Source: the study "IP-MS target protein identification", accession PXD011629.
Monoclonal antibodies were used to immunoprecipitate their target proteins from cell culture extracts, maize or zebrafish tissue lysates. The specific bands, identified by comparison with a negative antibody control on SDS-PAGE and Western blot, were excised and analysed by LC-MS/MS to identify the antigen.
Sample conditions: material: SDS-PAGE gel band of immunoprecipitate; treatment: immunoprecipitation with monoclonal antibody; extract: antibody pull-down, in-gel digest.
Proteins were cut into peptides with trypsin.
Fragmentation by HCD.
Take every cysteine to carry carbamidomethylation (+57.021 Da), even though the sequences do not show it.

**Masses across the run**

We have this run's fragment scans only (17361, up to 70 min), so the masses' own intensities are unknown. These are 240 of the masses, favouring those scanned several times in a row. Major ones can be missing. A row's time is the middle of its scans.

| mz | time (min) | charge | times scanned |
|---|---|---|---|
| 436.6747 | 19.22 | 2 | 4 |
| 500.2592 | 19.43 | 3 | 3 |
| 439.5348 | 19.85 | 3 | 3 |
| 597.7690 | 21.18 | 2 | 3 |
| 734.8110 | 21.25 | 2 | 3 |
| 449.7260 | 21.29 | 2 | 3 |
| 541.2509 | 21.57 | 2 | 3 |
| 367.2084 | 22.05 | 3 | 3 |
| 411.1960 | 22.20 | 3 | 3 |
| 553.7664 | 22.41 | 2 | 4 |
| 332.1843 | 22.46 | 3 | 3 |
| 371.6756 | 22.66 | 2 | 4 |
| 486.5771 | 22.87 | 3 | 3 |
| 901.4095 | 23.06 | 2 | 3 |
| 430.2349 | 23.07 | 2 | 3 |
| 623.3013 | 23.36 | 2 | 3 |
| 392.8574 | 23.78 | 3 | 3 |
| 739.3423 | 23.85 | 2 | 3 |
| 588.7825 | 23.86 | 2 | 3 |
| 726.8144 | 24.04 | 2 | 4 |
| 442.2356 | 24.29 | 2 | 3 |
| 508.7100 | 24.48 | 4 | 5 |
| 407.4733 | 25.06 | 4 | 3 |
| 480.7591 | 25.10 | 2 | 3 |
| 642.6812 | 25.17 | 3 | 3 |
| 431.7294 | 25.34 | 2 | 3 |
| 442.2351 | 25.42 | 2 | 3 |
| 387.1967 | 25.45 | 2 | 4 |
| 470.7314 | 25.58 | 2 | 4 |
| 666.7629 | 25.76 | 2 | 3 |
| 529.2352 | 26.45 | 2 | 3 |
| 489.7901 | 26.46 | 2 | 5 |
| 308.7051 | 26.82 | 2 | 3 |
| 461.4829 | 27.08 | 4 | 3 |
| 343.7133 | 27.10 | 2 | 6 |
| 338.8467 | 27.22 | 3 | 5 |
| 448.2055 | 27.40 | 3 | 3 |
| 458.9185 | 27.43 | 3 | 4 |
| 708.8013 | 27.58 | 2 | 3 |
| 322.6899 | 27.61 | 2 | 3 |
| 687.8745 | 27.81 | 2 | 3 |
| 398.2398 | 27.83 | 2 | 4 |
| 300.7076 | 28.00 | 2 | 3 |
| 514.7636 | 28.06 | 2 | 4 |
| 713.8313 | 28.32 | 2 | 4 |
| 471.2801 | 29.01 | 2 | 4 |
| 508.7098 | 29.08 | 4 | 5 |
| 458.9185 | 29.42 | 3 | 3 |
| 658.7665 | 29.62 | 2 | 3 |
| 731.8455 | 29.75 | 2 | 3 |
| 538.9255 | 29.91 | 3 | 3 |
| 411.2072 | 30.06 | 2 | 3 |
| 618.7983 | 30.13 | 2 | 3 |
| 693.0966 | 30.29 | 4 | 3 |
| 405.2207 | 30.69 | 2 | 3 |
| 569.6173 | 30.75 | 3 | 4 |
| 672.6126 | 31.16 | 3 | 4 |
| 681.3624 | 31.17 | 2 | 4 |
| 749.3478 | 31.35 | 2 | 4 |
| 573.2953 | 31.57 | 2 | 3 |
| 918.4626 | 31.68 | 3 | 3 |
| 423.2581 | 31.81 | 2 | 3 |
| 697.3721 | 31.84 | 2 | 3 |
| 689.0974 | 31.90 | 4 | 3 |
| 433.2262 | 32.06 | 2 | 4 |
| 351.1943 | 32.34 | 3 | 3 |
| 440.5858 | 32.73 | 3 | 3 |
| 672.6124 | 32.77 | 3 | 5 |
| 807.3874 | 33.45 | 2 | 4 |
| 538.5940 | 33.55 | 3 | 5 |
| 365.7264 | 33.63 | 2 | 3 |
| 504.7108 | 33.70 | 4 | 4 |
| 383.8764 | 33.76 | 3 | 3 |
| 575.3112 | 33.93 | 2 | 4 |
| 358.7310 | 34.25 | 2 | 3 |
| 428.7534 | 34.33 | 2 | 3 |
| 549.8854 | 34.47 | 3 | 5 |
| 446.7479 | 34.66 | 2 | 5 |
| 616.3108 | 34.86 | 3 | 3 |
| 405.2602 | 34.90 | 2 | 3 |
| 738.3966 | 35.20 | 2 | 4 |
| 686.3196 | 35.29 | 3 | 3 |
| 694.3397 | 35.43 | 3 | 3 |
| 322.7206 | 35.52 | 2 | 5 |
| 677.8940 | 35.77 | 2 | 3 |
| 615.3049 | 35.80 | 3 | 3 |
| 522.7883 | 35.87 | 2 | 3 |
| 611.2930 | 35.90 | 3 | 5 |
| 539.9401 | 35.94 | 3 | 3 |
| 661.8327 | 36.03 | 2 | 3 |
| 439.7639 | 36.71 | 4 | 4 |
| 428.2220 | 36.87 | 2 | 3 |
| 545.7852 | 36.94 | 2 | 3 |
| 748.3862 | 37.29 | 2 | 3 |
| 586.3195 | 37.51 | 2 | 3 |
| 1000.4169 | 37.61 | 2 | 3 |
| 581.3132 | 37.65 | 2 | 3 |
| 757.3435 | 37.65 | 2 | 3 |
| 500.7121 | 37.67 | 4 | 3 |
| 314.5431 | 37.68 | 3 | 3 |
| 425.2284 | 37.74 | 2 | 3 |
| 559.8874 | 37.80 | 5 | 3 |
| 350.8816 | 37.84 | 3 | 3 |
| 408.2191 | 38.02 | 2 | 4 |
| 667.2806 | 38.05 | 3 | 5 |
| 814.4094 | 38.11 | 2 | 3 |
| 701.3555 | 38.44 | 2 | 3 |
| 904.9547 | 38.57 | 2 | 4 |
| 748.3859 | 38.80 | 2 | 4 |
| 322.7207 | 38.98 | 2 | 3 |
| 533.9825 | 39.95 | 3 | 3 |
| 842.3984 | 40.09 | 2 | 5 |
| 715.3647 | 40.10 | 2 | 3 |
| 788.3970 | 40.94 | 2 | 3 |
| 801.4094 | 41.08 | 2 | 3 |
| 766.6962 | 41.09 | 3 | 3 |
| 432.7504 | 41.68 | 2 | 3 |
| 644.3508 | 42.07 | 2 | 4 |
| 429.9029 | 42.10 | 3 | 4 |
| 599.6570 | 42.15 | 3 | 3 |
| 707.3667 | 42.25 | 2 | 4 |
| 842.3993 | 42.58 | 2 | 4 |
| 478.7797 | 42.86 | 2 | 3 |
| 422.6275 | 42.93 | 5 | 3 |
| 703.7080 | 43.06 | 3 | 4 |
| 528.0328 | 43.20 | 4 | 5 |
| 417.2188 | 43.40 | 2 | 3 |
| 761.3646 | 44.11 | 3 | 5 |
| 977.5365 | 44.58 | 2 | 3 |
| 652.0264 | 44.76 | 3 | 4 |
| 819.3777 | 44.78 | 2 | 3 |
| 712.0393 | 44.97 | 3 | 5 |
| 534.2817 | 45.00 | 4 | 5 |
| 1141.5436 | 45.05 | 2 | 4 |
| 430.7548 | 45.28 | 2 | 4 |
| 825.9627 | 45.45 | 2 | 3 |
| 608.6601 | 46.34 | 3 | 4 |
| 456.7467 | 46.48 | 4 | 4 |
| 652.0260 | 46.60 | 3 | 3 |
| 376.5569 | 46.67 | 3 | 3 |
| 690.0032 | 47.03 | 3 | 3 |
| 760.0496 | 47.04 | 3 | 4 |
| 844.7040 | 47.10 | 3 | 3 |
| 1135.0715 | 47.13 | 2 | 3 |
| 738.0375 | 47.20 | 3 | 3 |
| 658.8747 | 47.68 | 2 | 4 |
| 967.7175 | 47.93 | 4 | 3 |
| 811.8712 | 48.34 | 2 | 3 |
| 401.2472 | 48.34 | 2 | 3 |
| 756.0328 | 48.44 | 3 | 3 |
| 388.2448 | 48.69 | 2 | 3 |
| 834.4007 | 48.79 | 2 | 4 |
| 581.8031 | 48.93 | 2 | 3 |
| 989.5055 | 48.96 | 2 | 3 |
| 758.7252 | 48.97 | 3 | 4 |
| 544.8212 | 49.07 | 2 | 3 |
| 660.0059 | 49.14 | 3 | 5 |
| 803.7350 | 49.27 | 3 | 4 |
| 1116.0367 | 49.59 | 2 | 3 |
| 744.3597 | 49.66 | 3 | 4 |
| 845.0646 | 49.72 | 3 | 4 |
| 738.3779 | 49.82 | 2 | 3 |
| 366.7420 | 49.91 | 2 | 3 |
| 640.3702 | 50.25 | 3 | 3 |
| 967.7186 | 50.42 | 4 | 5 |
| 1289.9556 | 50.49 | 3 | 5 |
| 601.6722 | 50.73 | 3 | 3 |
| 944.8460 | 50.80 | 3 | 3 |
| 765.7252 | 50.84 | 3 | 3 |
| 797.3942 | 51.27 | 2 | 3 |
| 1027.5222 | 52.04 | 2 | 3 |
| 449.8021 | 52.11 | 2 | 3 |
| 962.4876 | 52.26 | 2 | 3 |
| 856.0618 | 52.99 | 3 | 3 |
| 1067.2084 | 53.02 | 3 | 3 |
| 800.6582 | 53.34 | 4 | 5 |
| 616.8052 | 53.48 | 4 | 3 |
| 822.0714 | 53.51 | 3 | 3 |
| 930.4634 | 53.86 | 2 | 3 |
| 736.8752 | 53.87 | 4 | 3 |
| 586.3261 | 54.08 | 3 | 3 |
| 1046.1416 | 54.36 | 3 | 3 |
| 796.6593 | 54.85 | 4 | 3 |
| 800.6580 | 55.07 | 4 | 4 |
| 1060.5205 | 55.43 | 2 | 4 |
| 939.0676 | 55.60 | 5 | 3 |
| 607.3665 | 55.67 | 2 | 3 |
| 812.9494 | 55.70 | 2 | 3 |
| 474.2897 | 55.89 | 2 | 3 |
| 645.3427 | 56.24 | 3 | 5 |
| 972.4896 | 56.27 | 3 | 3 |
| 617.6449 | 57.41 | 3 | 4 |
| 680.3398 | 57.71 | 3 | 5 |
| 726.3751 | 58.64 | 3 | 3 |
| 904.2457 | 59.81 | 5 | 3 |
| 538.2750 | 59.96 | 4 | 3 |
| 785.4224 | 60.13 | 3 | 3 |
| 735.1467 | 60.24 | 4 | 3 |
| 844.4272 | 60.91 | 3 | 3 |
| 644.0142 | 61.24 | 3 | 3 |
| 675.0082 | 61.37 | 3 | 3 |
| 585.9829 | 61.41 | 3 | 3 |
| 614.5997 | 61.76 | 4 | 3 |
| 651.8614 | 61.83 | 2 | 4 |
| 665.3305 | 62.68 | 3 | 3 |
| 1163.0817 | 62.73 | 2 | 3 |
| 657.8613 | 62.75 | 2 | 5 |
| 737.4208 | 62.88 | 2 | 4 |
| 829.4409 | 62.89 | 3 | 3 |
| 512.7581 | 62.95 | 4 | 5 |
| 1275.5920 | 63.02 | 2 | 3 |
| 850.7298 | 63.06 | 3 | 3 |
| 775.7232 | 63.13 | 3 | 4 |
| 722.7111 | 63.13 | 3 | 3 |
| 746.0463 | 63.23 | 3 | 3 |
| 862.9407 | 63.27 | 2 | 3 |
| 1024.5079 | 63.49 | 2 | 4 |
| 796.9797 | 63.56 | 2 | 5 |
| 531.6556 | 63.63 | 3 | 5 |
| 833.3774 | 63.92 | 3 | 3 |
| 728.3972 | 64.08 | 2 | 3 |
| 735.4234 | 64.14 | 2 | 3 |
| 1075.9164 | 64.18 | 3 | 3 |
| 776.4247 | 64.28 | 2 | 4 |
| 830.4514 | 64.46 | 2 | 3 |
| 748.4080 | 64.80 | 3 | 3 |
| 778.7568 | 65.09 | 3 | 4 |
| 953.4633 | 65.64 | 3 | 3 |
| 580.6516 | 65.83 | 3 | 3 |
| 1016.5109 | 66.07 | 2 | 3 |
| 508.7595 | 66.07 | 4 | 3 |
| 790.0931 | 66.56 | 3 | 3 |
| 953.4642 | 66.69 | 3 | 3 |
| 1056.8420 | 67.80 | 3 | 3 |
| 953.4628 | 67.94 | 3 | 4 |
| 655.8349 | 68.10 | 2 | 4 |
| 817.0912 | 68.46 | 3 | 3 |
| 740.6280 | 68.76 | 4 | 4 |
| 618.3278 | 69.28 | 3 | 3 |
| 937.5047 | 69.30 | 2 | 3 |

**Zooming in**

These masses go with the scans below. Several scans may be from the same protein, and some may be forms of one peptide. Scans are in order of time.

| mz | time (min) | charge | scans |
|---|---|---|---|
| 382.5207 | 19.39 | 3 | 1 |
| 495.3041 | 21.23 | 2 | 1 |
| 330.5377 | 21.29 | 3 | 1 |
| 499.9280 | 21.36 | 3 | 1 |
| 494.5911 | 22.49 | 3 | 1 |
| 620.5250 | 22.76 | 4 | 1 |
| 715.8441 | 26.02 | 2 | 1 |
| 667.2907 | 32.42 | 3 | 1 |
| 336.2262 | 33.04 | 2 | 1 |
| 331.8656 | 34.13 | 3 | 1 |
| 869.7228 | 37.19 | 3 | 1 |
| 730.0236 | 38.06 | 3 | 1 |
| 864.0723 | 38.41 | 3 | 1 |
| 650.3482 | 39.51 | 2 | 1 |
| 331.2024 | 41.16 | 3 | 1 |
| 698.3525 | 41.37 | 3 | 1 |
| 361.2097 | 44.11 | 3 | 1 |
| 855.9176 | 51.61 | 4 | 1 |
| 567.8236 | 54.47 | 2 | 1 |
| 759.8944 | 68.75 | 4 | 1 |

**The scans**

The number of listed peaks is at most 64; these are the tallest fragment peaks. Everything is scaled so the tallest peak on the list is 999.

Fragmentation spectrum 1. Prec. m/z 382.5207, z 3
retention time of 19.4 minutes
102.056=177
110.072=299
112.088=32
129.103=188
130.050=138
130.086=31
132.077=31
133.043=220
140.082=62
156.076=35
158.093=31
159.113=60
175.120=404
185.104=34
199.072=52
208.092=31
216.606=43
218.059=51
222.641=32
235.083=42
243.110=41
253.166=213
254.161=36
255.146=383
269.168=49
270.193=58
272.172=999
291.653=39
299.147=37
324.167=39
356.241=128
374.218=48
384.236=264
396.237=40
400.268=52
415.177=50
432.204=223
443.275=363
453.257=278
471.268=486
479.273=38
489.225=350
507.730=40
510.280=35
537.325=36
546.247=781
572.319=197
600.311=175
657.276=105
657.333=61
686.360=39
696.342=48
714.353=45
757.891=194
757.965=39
Sequence: IRGGSEGGCPR
Reliability: 0.99
From: Stromal cell-derived factor 2-like protein 1 (SDF2L1, Q9HCN8, Homo sapiens)
Ions assigned: 175.120 y1 +R; 272.172 y2 +P; 432.204 y3 +C; 216.606 y3²⁺; 489.225 y4 +G; 546.247 y5 +G; 270.193 b2 +IR; 384.236 b4 +GG; 471.268 b5 +S; 600.311 b6 +E; 657.333 b7 +G; 714.353 b8 +G; 158.093 y1-NH3; 254.161 y2-H2O; 255.146 y2-NH3; 415.177 y3-NH3; 208.092 y3-NH3²⁺; 657.276 y6-H2O; 507.730 y10-H2O²⁺; 253.166 b2-NH3; 453.257 b5-H2O; 291.653 b6-H2O²⁺; 696.342 b8-H2O; 356.241 a4; 443.275 a5; 572.319 a6; 686.360 a8; 218.059 int(GC); 102.056 immonium E; 112.088 immonium R-NH3; 133.043 immonium C(cam)

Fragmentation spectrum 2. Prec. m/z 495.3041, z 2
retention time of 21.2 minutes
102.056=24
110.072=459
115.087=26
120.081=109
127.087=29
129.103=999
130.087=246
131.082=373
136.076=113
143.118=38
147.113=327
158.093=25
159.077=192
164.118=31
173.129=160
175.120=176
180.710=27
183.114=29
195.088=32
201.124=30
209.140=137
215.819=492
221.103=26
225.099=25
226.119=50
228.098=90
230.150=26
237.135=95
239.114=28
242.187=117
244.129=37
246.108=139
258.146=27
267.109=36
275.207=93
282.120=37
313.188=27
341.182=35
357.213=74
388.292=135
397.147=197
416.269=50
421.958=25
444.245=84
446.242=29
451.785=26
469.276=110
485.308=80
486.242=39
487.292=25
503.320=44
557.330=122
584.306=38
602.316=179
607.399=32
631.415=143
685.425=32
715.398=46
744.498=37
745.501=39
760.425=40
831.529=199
Sequence: SASIKDIKK
Reliability: 0.99
From: DnaJ homolog subfamily B member 11 (DNAJB11, Q9UBS4, Homo sapiens)
Ions assigned: 147.113 y1 +K; 275.207 y2 +K; 388.292 y3 +I; 503.320 y4 +D; 631.415 y5 +K; 744.498 y6 +I; 831.529 y7 +S; 416.269 y7²⁺; 451.785 y8²⁺ +A; 159.077 b2 +SA; 246.108 b3 +S; 487.292 b5 +IK; 602.316 b6 +D; 715.398 b7 +I; 129.103 y1-H2O; 130.087 y1-NH3; 485.308 y4-H2O; 228.098 b3-H2O; 341.182 b4-H2O; 469.276 b5-H2O; 584.306 b6-H2O; 131.082 a2; 357.213 int(IKD); 444.245 int(SIKD)

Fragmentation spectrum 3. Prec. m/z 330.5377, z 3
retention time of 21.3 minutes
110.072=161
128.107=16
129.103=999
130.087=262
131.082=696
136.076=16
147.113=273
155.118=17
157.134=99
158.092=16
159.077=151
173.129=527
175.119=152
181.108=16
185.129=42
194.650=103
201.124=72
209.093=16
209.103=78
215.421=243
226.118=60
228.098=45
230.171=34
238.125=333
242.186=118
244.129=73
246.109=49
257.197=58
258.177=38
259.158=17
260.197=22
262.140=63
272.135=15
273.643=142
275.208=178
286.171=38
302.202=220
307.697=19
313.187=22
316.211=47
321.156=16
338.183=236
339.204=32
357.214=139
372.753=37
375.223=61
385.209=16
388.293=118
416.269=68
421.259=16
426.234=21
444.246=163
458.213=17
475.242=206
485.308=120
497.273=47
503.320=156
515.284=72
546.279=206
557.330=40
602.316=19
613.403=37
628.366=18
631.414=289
The same neutral mass as scan 2, in a different charge state and at about the same time. Shared peaks include that scan's b3, b6, y1, y2, y3, y4, y5 and y7²⁺.
Sequence: SASIKDIKK
Reliability: 0.99
From: DnaJ homolog subfamily B member 11 (DNAJB11, Q9UBS4, Homo sapiens)
Ions assigned: 147.113 y1 +K; 275.208 y2 +K; 388.293 y3 +I; 194.650 y3²⁺; 503.320 y4 +D; 631.414 y5 +K; 316.211 y5²⁺; 372.753 y6²⁺ +I; 416.269 y7²⁺ +S; 159.077 b2 +SA; 246.109 b3 +S; 602.316 b6 +IKD; 129.103 y1-H2O; 130.087 y1-NH3; 257.197 y2-H2O; 485.308 y4-H2O; 613.403 y5-H2O; 307.697 y5-NH3²⁺; 228.098 b3-H2O; 131.082 a2; 357.214 int(IKD); 444.246 int(SIKD)

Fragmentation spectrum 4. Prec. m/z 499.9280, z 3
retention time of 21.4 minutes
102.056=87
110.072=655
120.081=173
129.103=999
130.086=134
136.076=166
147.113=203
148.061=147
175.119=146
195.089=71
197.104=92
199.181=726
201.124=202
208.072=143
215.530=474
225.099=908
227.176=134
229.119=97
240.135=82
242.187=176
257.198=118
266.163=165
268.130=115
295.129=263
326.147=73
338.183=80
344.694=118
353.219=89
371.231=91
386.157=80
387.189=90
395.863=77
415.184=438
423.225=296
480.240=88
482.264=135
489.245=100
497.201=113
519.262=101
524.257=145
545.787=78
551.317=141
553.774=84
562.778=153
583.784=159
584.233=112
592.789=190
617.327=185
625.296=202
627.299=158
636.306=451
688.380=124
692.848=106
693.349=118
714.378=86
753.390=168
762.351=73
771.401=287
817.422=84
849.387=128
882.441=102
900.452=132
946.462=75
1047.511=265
Sequence: ILSHTEEHKKFE
Reliability: 0.99
From: Very-long-chain (3R)-3-hydroxyacyl-CoA dehydratase 2 (HACD2, Q6Y1H2, Homo sapiens)
Ions assigned: 148.061 y1 +E; 295.129 y2 +F; 423.225 y3 +K; 551.317 y4 +K; 688.380 y5 +H; 344.694 y5²⁺; 817.422 y6 +E; 946.462 y7 +E; 1047.511 y8 +T; 524.257 y8²⁺; 592.789 y9²⁺ +H; 636.306 y10²⁺ +S; 692.848 y11²⁺ +L; 227.176 b2 +IL; 583.784 y9-H2O²⁺; 627.299 y10-H2O²⁺; 199.181 a2; 326.147 int(SHT); 338.183 int(LSH); 497.201 int(HTEE); 102.056 immonium E; 110.072 immonium H; 120.081 immonium F; 693.349 y11²⁺+i

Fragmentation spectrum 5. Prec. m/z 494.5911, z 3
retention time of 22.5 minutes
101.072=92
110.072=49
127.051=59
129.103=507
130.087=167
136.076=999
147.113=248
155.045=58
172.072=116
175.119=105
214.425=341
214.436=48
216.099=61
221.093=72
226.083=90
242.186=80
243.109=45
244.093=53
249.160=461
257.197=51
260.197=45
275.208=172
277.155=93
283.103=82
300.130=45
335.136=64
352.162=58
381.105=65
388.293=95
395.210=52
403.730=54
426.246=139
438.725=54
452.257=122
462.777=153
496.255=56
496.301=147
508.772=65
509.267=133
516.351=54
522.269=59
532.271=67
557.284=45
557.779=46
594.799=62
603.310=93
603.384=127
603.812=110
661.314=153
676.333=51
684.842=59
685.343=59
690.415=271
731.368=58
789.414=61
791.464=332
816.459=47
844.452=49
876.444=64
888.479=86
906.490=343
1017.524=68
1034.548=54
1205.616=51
Sequence: IYGNQDTSSQLKK
Reliability: 0.99
From: Inter-alpha-trypsin inhibitor heavy chain H2 (ITIH2, P19823, Homo sapiens)
Ions assigned: 147.113 y1 +K; 275.208 y2 +K; 388.293 y3 +L; 516.351 y4 +Q; 603.384 y5 +S; 690.415 y6 +S; 791.464 y7 +T; 906.490 y8 +D; 1034.548 y9 +Q; 1205.616 y11 +GN; 603.310 y11²⁺; 684.842 y12²⁺ +Y; 277.155 b2 +IY; 129.103 y1-H2O; 130.087 y1-NH3; 257.197 y2-H2O; 888.479 y8-H2O; 1017.524 y9-NH3; 508.772 y9-H2O²⁺; 509.267 y9-NH3²⁺; 594.799 y11-NH3²⁺; 676.333 y12-NH3²⁺; 249.160 a2; 172.072 int(GN); 216.099 int(SQ); 221.093 int(YG); 242.186 int(LK); 243.109 int(NQ); 244.093 int(QD); 300.130 int(GNQ); 335.136 int(YGN); 101.072 immonium Q; 136.076 immonium Y; 603.812 y11²⁺+i; 685.343 y12²⁺+i

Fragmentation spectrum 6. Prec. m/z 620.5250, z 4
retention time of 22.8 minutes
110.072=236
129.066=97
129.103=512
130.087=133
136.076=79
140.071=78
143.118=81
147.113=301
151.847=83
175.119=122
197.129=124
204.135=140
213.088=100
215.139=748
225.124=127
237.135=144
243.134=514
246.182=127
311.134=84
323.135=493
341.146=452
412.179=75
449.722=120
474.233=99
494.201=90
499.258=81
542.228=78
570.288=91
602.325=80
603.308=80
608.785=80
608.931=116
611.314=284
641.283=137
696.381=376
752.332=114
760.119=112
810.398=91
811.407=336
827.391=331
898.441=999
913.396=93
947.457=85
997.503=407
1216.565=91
Sequence: ETQAQPPDGDHSPGN[Deamidated]HEQSYVGK
Reliability: 0.85
From: Peroxisomal membrane protein PEX16 (PEX16, Q9Y5Y5, Homo sapiens)
Ions assigned: 147.113 y1 +K; 204.135 y2 +G; 810.398 y7; 947.457 y8 +H; 474.233 y8²⁺; 1216.565 y11 +PGN[Deamidated]; 608.785 y11²⁺; 608.931 y17³⁺; 641.283 y18³⁺ +P; 129.103 y1-H2O; 130.087 y1-NH3; 225.124 y4-NH3²⁺; 213.088 b2-H2O; 341.146 b3-H2O; 412.179 b4-H2O; 110.072 immonium H; 136.076 immonium Y

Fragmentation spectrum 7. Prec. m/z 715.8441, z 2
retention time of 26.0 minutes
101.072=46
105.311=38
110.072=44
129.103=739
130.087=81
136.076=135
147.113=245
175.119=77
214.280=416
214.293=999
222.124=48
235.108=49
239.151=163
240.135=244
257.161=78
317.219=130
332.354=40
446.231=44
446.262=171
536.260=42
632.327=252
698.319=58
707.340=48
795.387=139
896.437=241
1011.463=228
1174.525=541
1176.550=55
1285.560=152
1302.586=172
Sequence: KQYDTYGEEGLK
Reliability: 0.99
From: DnaJ homolog subfamily B member 11 (DNAJB11, Q9UBS4, Homo sapiens)
Ions assigned: 147.113 y1 +K; 317.219 y3 +GL; 446.262 y4 +E; 632.327 y6 +GE; 795.387 y7 +Y; 896.437 y8 +T; 1011.463 y9 +D; 1174.525 y10 +Y; 1302.586 y11 +Q; 257.161 b2 +KQ; 129.103 y1-H2O; 130.087 y1-NH3; 1285.560 y11-NH3; 239.151 b2-H2O; 240.135 b2-NH3; 101.072 immonium Q; 136.076 immonium Y

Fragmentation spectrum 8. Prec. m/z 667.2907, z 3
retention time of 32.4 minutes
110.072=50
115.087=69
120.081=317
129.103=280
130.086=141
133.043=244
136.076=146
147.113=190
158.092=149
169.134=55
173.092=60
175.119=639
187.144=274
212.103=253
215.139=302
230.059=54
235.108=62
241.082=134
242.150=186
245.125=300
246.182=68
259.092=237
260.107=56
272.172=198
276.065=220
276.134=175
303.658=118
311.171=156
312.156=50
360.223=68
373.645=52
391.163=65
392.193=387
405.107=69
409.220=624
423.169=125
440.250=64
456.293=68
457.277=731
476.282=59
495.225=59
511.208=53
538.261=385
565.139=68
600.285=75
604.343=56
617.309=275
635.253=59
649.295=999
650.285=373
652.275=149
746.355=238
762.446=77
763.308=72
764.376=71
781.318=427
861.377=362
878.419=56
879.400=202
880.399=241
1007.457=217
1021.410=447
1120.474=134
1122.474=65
Sequence: FQM[Oxidation]TQEVVCDECPNVK
Reliability: 0.99
From: DnaJ homolog subfamily B member 11 (DNAJB11, Q9UBS4, Homo sapiens)
Ions assigned: 147.113 y1 +K; 246.182 y2 +V; 360.223 y3 +N; 457.277 y4 +P; 617.309 y5 +C; 746.355 y6 +E; 861.377 y7 +D; 1021.410 y8 +C; 511.208 y8²⁺; 1120.474 y9 +V; 276.134 b2 +FQ; 423.169 b3 +M[Oxidation]; 652.275 b5 +TQ; 781.318 b6 +E; 129.103 y1-H2O; 130.086 y1-NH3; 440.250 y4-NH3; 600.285 y5-NH3; 635.253 b5-NH3; 763.308 b6-H2O; 311.171 int(PNV); 405.107 int(CDE); 565.139 int(CDEC); 120.081 immonium F; 133.043 immonium C(cam)

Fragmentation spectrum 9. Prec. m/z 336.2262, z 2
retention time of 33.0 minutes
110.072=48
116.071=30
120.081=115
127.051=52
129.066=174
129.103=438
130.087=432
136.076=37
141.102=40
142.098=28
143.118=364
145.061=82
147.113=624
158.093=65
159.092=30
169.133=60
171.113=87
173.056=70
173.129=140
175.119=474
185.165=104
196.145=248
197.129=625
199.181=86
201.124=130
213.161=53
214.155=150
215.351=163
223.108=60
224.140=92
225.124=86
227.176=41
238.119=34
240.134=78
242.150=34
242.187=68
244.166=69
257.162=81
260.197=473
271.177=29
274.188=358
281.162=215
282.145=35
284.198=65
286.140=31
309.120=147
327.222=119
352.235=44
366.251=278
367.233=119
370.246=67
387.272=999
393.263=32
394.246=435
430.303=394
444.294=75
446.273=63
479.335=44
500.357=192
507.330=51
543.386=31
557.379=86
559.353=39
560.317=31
Sequence: no confident match

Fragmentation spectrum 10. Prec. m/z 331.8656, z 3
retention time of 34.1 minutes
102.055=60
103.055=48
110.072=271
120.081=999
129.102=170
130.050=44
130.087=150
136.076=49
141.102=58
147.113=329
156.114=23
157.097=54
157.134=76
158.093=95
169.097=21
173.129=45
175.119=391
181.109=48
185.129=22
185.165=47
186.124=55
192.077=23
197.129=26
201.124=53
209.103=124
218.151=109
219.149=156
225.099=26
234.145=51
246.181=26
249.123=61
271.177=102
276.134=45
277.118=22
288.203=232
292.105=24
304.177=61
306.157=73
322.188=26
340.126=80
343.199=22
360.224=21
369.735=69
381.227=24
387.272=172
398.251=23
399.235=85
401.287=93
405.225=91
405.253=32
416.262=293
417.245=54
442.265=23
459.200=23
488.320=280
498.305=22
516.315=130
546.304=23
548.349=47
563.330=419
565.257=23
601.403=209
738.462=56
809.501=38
Sequence: SPAHLSLIR
Reliability: 0.99
From: Signal recognition particle subunit SRP72 (SRP72, O76094, Homo sapiens)
Ions assigned: 175.119 y1 +R; 288.203 y2 +I; 401.287 y3 +L; 488.320 y4 +S; 601.403 y5 +L; 738.462 y6 +H; 369.735 y6²⁺; 809.501 y7 +A; 405.253 y7²⁺; 158.093 y1-NH3; 271.177 y2-NH3; 157.097 a2; 306.157 int(PAH); 322.188 int(AHL); 110.072 immonium H

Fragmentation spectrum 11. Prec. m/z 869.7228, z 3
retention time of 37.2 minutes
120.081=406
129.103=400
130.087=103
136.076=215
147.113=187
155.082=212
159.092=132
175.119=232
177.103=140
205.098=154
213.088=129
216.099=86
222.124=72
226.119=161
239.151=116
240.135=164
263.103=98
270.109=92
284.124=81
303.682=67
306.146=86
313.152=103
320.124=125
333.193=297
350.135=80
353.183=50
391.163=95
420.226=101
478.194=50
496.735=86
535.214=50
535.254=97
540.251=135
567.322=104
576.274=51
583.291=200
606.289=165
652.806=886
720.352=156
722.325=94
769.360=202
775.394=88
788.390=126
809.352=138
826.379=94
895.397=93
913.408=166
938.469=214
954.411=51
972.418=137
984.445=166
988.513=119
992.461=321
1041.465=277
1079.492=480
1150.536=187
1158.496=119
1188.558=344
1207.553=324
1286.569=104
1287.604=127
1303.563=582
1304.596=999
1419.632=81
Sequence: KQYDAYGSAGFDPGASGSQHSYWK
Reliability: 0.99
From: DnaJ homolog subfamily A member 3, mitochondrial (DNAJA3, Q96EY1, Homo sapiens)
Ions assigned: 147.113 y1 +K; 333.193 y2 +W; 583.291 y4 +SY; 720.352 y5 +H; 992.461 y8 +GSQ; 496.735 y8²⁺; 1079.492 y9 +S; 540.251 y9²⁺; 1150.536 y10 +A; 1207.553 y11 +G; 1304.596 y12 +P; 652.806 y12²⁺; 1419.632 y13 +D; 420.226 b3 +KQY; 535.254 b4 +D; 606.289 b5 +A; 769.360 b6 +Y; 826.379 b7 +G; 913.408 b8 +S; 984.445 b9 +A; 1041.465 b10 +G; 1303.563 b12 +FD; 129.103 y1-H2O; 130.087 y1-NH3; 239.151 b2-H2O; 240.135 b2-NH3; 809.352 b7-NH3; 895.397 b8-H2O; 155.082 int(PG); 177.103 int(GF-CO); 205.098 int(GF); 213.088 int(DP); 216.099 int(SQ); 226.119 int(PGA); 263.103 int(FD); 270.109 int(DPG); 313.152 int(PGAS); 320.124 int(GFD); 350.135 int(YDA); 391.163 int(AGFD); 478.194 int(QYDA); 120.081 immonium F; 136.076 immonium Y; 159.092 immonium W

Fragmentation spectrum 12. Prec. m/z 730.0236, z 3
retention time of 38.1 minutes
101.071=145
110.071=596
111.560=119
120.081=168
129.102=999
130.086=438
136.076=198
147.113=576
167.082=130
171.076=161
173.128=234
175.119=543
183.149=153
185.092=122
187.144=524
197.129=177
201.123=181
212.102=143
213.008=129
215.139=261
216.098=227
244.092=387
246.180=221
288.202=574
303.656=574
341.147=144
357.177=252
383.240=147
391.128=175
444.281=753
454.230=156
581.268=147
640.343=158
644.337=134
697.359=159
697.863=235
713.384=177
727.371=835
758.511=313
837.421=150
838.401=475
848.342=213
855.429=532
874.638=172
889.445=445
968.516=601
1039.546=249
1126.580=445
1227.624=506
Sequence: LTNENM[Oxidation]EITSALQSEQHVK
Reliability: 0.99
From: Golgin subfamily A member 2 (GOLGA2, Q08379, Homo sapiens)
Ions assigned: 147.113 y1 +K; 246.180 y2 +V; 383.240 y3 +H; 640.343 y5 +EQ; 727.371 y6 +S; 855.429 y7 +Q; 968.516 y8 +L; 1039.546 y9 +A; 1126.580 y10 +S; 1227.624 y11 +T; 215.139 b2 +LT; 848.342 b7; 129.102 y1-H2O; 130.086 y1-NH3; 837.421 y7-H2O; 838.401 y7-NH3; 197.129 b2-H2O; 187.144 a2; 216.098 int(TN); 244.092 int(NE); 391.128 int(ENM[Oxidation]); 101.071 immonium Q; 110.071 immonium H

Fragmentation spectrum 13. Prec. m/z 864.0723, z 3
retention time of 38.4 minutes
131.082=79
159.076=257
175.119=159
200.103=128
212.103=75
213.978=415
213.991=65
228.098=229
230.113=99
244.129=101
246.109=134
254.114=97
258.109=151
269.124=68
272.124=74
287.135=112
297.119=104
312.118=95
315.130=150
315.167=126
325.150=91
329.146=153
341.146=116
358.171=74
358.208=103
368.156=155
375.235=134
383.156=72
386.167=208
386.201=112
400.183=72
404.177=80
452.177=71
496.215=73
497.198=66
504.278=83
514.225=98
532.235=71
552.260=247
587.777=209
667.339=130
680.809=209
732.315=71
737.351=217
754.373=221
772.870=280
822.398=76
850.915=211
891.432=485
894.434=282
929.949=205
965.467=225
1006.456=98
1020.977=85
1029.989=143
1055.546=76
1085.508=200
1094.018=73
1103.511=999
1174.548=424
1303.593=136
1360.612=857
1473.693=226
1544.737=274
Sequence: no reliable match

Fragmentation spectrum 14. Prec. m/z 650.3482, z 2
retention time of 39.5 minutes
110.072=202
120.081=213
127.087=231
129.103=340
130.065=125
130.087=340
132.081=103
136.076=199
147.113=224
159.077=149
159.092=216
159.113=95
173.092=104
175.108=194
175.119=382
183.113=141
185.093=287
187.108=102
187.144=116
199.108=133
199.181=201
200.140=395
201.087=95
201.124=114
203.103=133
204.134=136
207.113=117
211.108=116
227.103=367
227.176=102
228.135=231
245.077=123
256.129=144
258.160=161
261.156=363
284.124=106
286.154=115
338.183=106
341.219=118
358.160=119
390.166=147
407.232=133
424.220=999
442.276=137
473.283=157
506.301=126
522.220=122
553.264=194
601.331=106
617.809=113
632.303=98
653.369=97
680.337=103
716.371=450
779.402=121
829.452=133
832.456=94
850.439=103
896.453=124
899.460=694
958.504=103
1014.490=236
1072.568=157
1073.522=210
Sequence: NLDALENAQAIK
Reliability: 0.55
Other possibilities: LNITQEGPKDGK, 0.05
From: NLR family member X1 (NLRX1, Q86UT6, Homo sapiens), if the peptide is right
Ions assigned under the best match: 147.113 y1 +K; 1072.568 y10; 228.135 b2 +NL; 129.103 y1-H2O; 130.087 y1-NH3; 211.108 b2-NH3; 200.140 a2

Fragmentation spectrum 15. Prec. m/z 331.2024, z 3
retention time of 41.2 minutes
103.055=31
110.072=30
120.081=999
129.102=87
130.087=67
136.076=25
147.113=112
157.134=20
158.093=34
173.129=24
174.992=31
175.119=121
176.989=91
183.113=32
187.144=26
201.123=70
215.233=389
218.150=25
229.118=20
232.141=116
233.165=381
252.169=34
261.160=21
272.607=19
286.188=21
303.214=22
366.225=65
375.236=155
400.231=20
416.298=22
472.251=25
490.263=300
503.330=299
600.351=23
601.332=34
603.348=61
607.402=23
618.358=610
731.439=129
Sequence: LFLDSLRK
Reliability: 0.99
From: Neurofibromin (NF1, P21359, Homo sapiens)
Ions assigned: 147.113 y1 +K; 303.214 y2 +R; 416.298 y3 +L; 503.330 y4 +S; 252.169 y4²⁺; 618.358 y5 +D; 731.439 y6 +L; 366.225 y6²⁺; 261.160 b2 +LF; 129.102 y1-H2O; 130.087 y1-NH3; 286.188 y2-NH3; 600.351 y5-H2O; 601.332 y5-NH3; 233.165 a2; 173.129 int(SL-CO); 183.113 int(SL-H2O); 201.123 int(SL); 229.118 int(LD); 472.251 int(DSLR); 120.081 immonium F

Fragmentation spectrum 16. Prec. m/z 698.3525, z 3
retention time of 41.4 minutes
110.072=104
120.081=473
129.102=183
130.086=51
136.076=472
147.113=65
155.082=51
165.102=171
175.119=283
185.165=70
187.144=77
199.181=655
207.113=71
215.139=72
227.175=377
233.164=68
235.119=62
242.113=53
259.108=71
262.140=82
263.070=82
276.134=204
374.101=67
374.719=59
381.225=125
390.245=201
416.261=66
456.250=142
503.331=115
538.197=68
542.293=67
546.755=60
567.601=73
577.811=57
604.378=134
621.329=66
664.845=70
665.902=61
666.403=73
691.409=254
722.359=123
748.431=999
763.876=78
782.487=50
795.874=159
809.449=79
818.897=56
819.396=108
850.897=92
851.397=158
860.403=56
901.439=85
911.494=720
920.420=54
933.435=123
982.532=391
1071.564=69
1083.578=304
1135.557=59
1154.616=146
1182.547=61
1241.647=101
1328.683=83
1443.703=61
Sequence: VHRDEQSTASASAYSLSRK
Reliability: 0.90
From: Uncharacterized protein (Zm00014a_007853, A0A8J8XD57, Zea mays)
Ions assigned: 147.113 y1 +K; 390.245 y3 +SR; 503.331 y4 +L; 911.494 y8; 456.250 y8²⁺; 982.532 y9 +A; 1241.647 y12 +TAS; 621.329 y12²⁺; 1328.683 y13 +S; 664.845 y13²⁺; 1182.547 b11; 129.102 y1-H2O; 130.086 y1-NH3; 110.072 immonium H; 136.076 immonium Y

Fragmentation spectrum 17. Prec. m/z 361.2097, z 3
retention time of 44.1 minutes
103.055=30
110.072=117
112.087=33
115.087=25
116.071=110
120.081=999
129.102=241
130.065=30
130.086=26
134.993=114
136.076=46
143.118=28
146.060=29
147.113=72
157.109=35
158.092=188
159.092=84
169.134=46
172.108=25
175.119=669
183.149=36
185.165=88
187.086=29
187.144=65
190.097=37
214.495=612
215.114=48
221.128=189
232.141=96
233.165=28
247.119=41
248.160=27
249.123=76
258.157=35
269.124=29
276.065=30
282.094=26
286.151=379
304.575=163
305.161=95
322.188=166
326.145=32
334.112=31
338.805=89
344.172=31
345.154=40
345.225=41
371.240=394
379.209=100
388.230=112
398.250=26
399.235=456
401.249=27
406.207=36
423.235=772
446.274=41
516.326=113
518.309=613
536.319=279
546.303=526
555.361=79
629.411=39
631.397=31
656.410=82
Sequence: REIFITFR
Reliability: 0.99
From: DnaJ homolog subfamily A member 3, mitochondrial (DNAJA3, Q96EY1, Homo sapiens)
Ions assigned: 175.119 y1 +R; 322.188 y2 +F; 423.235 y3 +T; 536.319 y4 +I; 286.151 b2 +RE; 399.235 b3 +I; 546.303 b4 +F; 157.109 y1-H2O; 158.092 y1-NH3; 305.161 y2-NH3; 406.207 y3-NH3; 518.309 y4-H2O; 269.124 b2-NH3; 258.157 a2; 371.240 a3; 221.128 int(TF-CO); 249.123 int(TF); 112.087 immonium R-NH3; 120.081 immonium F

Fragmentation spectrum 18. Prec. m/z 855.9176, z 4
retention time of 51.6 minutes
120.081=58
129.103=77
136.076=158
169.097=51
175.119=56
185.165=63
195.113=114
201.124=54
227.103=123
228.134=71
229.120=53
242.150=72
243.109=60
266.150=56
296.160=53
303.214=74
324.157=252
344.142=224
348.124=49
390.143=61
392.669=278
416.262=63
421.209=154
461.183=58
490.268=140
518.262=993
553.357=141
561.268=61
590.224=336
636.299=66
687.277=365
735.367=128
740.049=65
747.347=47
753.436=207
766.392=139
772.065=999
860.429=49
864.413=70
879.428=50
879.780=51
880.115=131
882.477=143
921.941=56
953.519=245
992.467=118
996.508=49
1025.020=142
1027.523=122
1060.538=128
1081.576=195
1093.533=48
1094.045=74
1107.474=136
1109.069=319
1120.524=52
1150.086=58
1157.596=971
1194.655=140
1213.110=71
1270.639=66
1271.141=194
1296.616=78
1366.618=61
Sequence: NQM[Oxidation]AEPPPPEPPAGPSEVEQQLQAEAEHLRK
Reliability: 0.99
From: Golgin subfamily A member 2 (GOLGA2, Q08379, Homo sapiens)
Ions assigned: 303.214 y2 +RK; 553.357 y4 +HL; 753.436 y6 +AE; 882.477 y7 +E; 953.519 y8 +A; 1081.576 y9 +Q; 1194.655 y10 +L; 996.508 y17²⁺; 1025.020 y18²⁺ +G; 1060.538 y19²⁺ +A; 1109.069 y20²⁺ +P; 1157.596 y21²⁺ +P; 772.065 y21³⁺; 1270.639 y23²⁺ +PE; 879.780 y24³⁺ +P; 243.109 b2 +NQ; 390.143 b3 +M[Oxidation]; 461.183 b4 +A; 590.224 b5 +E; 687.277 b6 +P; 1107.474 b10; 129.103 y1-H2O; 1213.110 y22-H2O²⁺; 169.097 int(PA); 195.113 int(PP); 201.124 int(EV-CO); 227.103 int(EP); 229.120 int(EV); 242.150 int(QL); 266.150 int(PPA); 324.157 int(EPP); 348.124 int(M[Oxidation]AE); 421.209 int(EPPP); 518.262 int(PPPPE); 880.115 y24³⁺+i; 1271.141 y23²⁺+i

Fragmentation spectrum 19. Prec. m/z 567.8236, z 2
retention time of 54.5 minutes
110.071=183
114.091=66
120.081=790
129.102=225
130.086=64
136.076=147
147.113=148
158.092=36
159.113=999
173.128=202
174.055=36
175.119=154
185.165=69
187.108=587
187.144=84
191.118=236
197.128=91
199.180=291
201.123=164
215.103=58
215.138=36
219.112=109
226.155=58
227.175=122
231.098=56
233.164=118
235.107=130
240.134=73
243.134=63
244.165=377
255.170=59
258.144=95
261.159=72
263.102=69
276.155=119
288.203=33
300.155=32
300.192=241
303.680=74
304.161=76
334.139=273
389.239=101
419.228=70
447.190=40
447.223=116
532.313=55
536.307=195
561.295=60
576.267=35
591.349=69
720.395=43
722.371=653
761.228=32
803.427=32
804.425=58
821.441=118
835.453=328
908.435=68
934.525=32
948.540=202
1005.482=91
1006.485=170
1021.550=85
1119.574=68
Sequence: LSLTEFSLPK
Reliability: 0.98
From: Neurofibromin (NF1, P21359, Homo sapiens)
Ions assigned: 147.113 y1 +K; 244.165 y2 +P; 591.349 y5 +FSL; 720.395 y6 +E; 821.441 y7 +T; 934.525 y8 +L; 1021.550 y9 +S; 201.123 b2 +LS; 129.102 y1-H2O; 130.086 y1-NH3; 226.155 y2-H2O; 803.427 y7-H2O; 173.128 a2; 120.081 immonium F
Further peaks fit a co-eluting peptide: SVLIGEFLEK (2+), giving 187.108 b2; 276.155 y2; 300.192 b3; 389.239 y3; 536.307 y4; 722.371 y6; 835.453 y7; 948.540 y8

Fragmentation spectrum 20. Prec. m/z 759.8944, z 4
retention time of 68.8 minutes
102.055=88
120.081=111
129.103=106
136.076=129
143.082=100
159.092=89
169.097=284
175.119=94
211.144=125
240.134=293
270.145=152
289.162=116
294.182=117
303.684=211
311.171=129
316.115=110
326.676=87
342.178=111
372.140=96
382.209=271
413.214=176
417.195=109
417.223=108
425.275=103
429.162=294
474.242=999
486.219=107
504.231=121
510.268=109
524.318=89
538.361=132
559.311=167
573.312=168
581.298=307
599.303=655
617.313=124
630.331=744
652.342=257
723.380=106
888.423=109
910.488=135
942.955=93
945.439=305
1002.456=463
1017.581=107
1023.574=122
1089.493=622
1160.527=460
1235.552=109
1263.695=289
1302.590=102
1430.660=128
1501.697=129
Sequence: SSLESIPLTLLPAAAAAGAAAASGGEEGVGGAGGR
Reliability: 0.99
From: Exocyst complex component 8 (EXOC8, Q8IYI6, Homo sapiens)
Ions assigned: 175.119 y1 +R; 289.162 y3 +GG; 417.223 y5 +GA; 474.242 y6 +G; 573.312 y7 +V; 630.331 y8 +G; 888.423 y10 +EE; 945.439 y11 +G; 1002.456 y12 +G; 1089.493 y13 +S; 1160.527 y14 +A; 1302.590 y16 +AA; 1430.660 y18 +GA; 1501.697 y19 +A; 417.195 b4; 504.231 b5 +S; 617.313 b6 +I; 270.145 b3-H2O; 486.219 b5-H2O; 599.303 b6-H2O; 910.488 b9-H2O; 1023.574 b10-H2O; 143.082 int(AA); 169.097 int(PA); 211.144 int(IP); 240.134 int(PAA); 311.171 int(PAAA); 316.115 int(GEE); 382.209 int(PAAAA); 425.275 int(IPLT); 538.361 int(PLTLL); 102.055 immonium E

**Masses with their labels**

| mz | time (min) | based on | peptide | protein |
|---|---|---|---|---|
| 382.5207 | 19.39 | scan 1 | IRGGSEGGCPR | SDF2L1 |
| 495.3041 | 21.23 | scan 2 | SASIKDIKK | DNAJB11 |
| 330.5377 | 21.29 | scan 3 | SASIKDIKK | DNAJB11 |
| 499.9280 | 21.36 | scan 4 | ILSHTEEHKKFE | HACD2 |
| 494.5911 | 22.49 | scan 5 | IYGNQDTSSQLKK | ITIH2 |
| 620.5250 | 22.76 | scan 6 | ETQAQPPDGDHSPGN[Deamidated]HEQSYVGK | PEX16 |
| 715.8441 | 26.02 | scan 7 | KQYDTYGEEGLK | DNAJB11 |
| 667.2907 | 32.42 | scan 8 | FQM[Oxidation]TQEVVCDECPNVK | DNAJB11 |
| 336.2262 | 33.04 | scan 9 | no label | - |
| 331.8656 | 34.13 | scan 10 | SPAHLSLIR | SRP72 |
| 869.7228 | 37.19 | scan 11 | KQYDAYGSAGFDPGASGSQHSYWK | DNAJA3 |
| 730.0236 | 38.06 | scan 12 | LTNENM[Oxidation]EITSALQSEQHVK | GOLGA2 |
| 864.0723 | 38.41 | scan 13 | no label | - |
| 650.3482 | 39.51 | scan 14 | NLDALENAQAIK (uncertain) | NLRX1, if the peptide is right |
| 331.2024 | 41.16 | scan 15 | LFLDSLRK | NF1 |
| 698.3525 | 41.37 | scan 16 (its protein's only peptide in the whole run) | VHRDEQSTASASAYSLSRK | Uncharacterized protein (A0A8J8XD57) (rests on one peptide) |
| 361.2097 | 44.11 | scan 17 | REIFITFR | DNAJA3 |
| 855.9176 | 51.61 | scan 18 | NQM[Oxidation]AEPPPPEPPAGPSEVEQQLQAEAEHLRK | GOLGA2 |
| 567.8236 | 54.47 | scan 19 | LSLTEFSLPK | NF1 |
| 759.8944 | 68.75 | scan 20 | SSLESIPLTLLPAAAAAGAAAASGGEEGVGGAGGR | EXOC8 |

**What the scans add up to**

- Scans 2, 3, 7 and 8: 3 peptides of DnaJ homolog subfamily B member 11 (DNAJB11, Q9UBS4, Homo sapiens). These scans cover residues 35-43, 84-95 and 185-200 of its 358 residues.
- Scans 11 and 17: 2 peptides of DnaJ homolog subfamily A member 3, mitochondrial (DNAJA3, Q96EY1, Homo sapiens). These scans cover residues 152-175 and 325-332 of its 480 residues.
- Scans 12 and 18: 2 peptides of Golgin subfamily A member 2 (GOLGA2, Q08379, Homo sapiens). These scans cover residues 444-474 and 559-577 of its 1002 residues.
- Scans 15 and 19: 2 peptides of Neurofibromin (NF1, P21359, Homo sapiens). These scans cover residues 298-305 and 2151-2160 of its 2839 residues.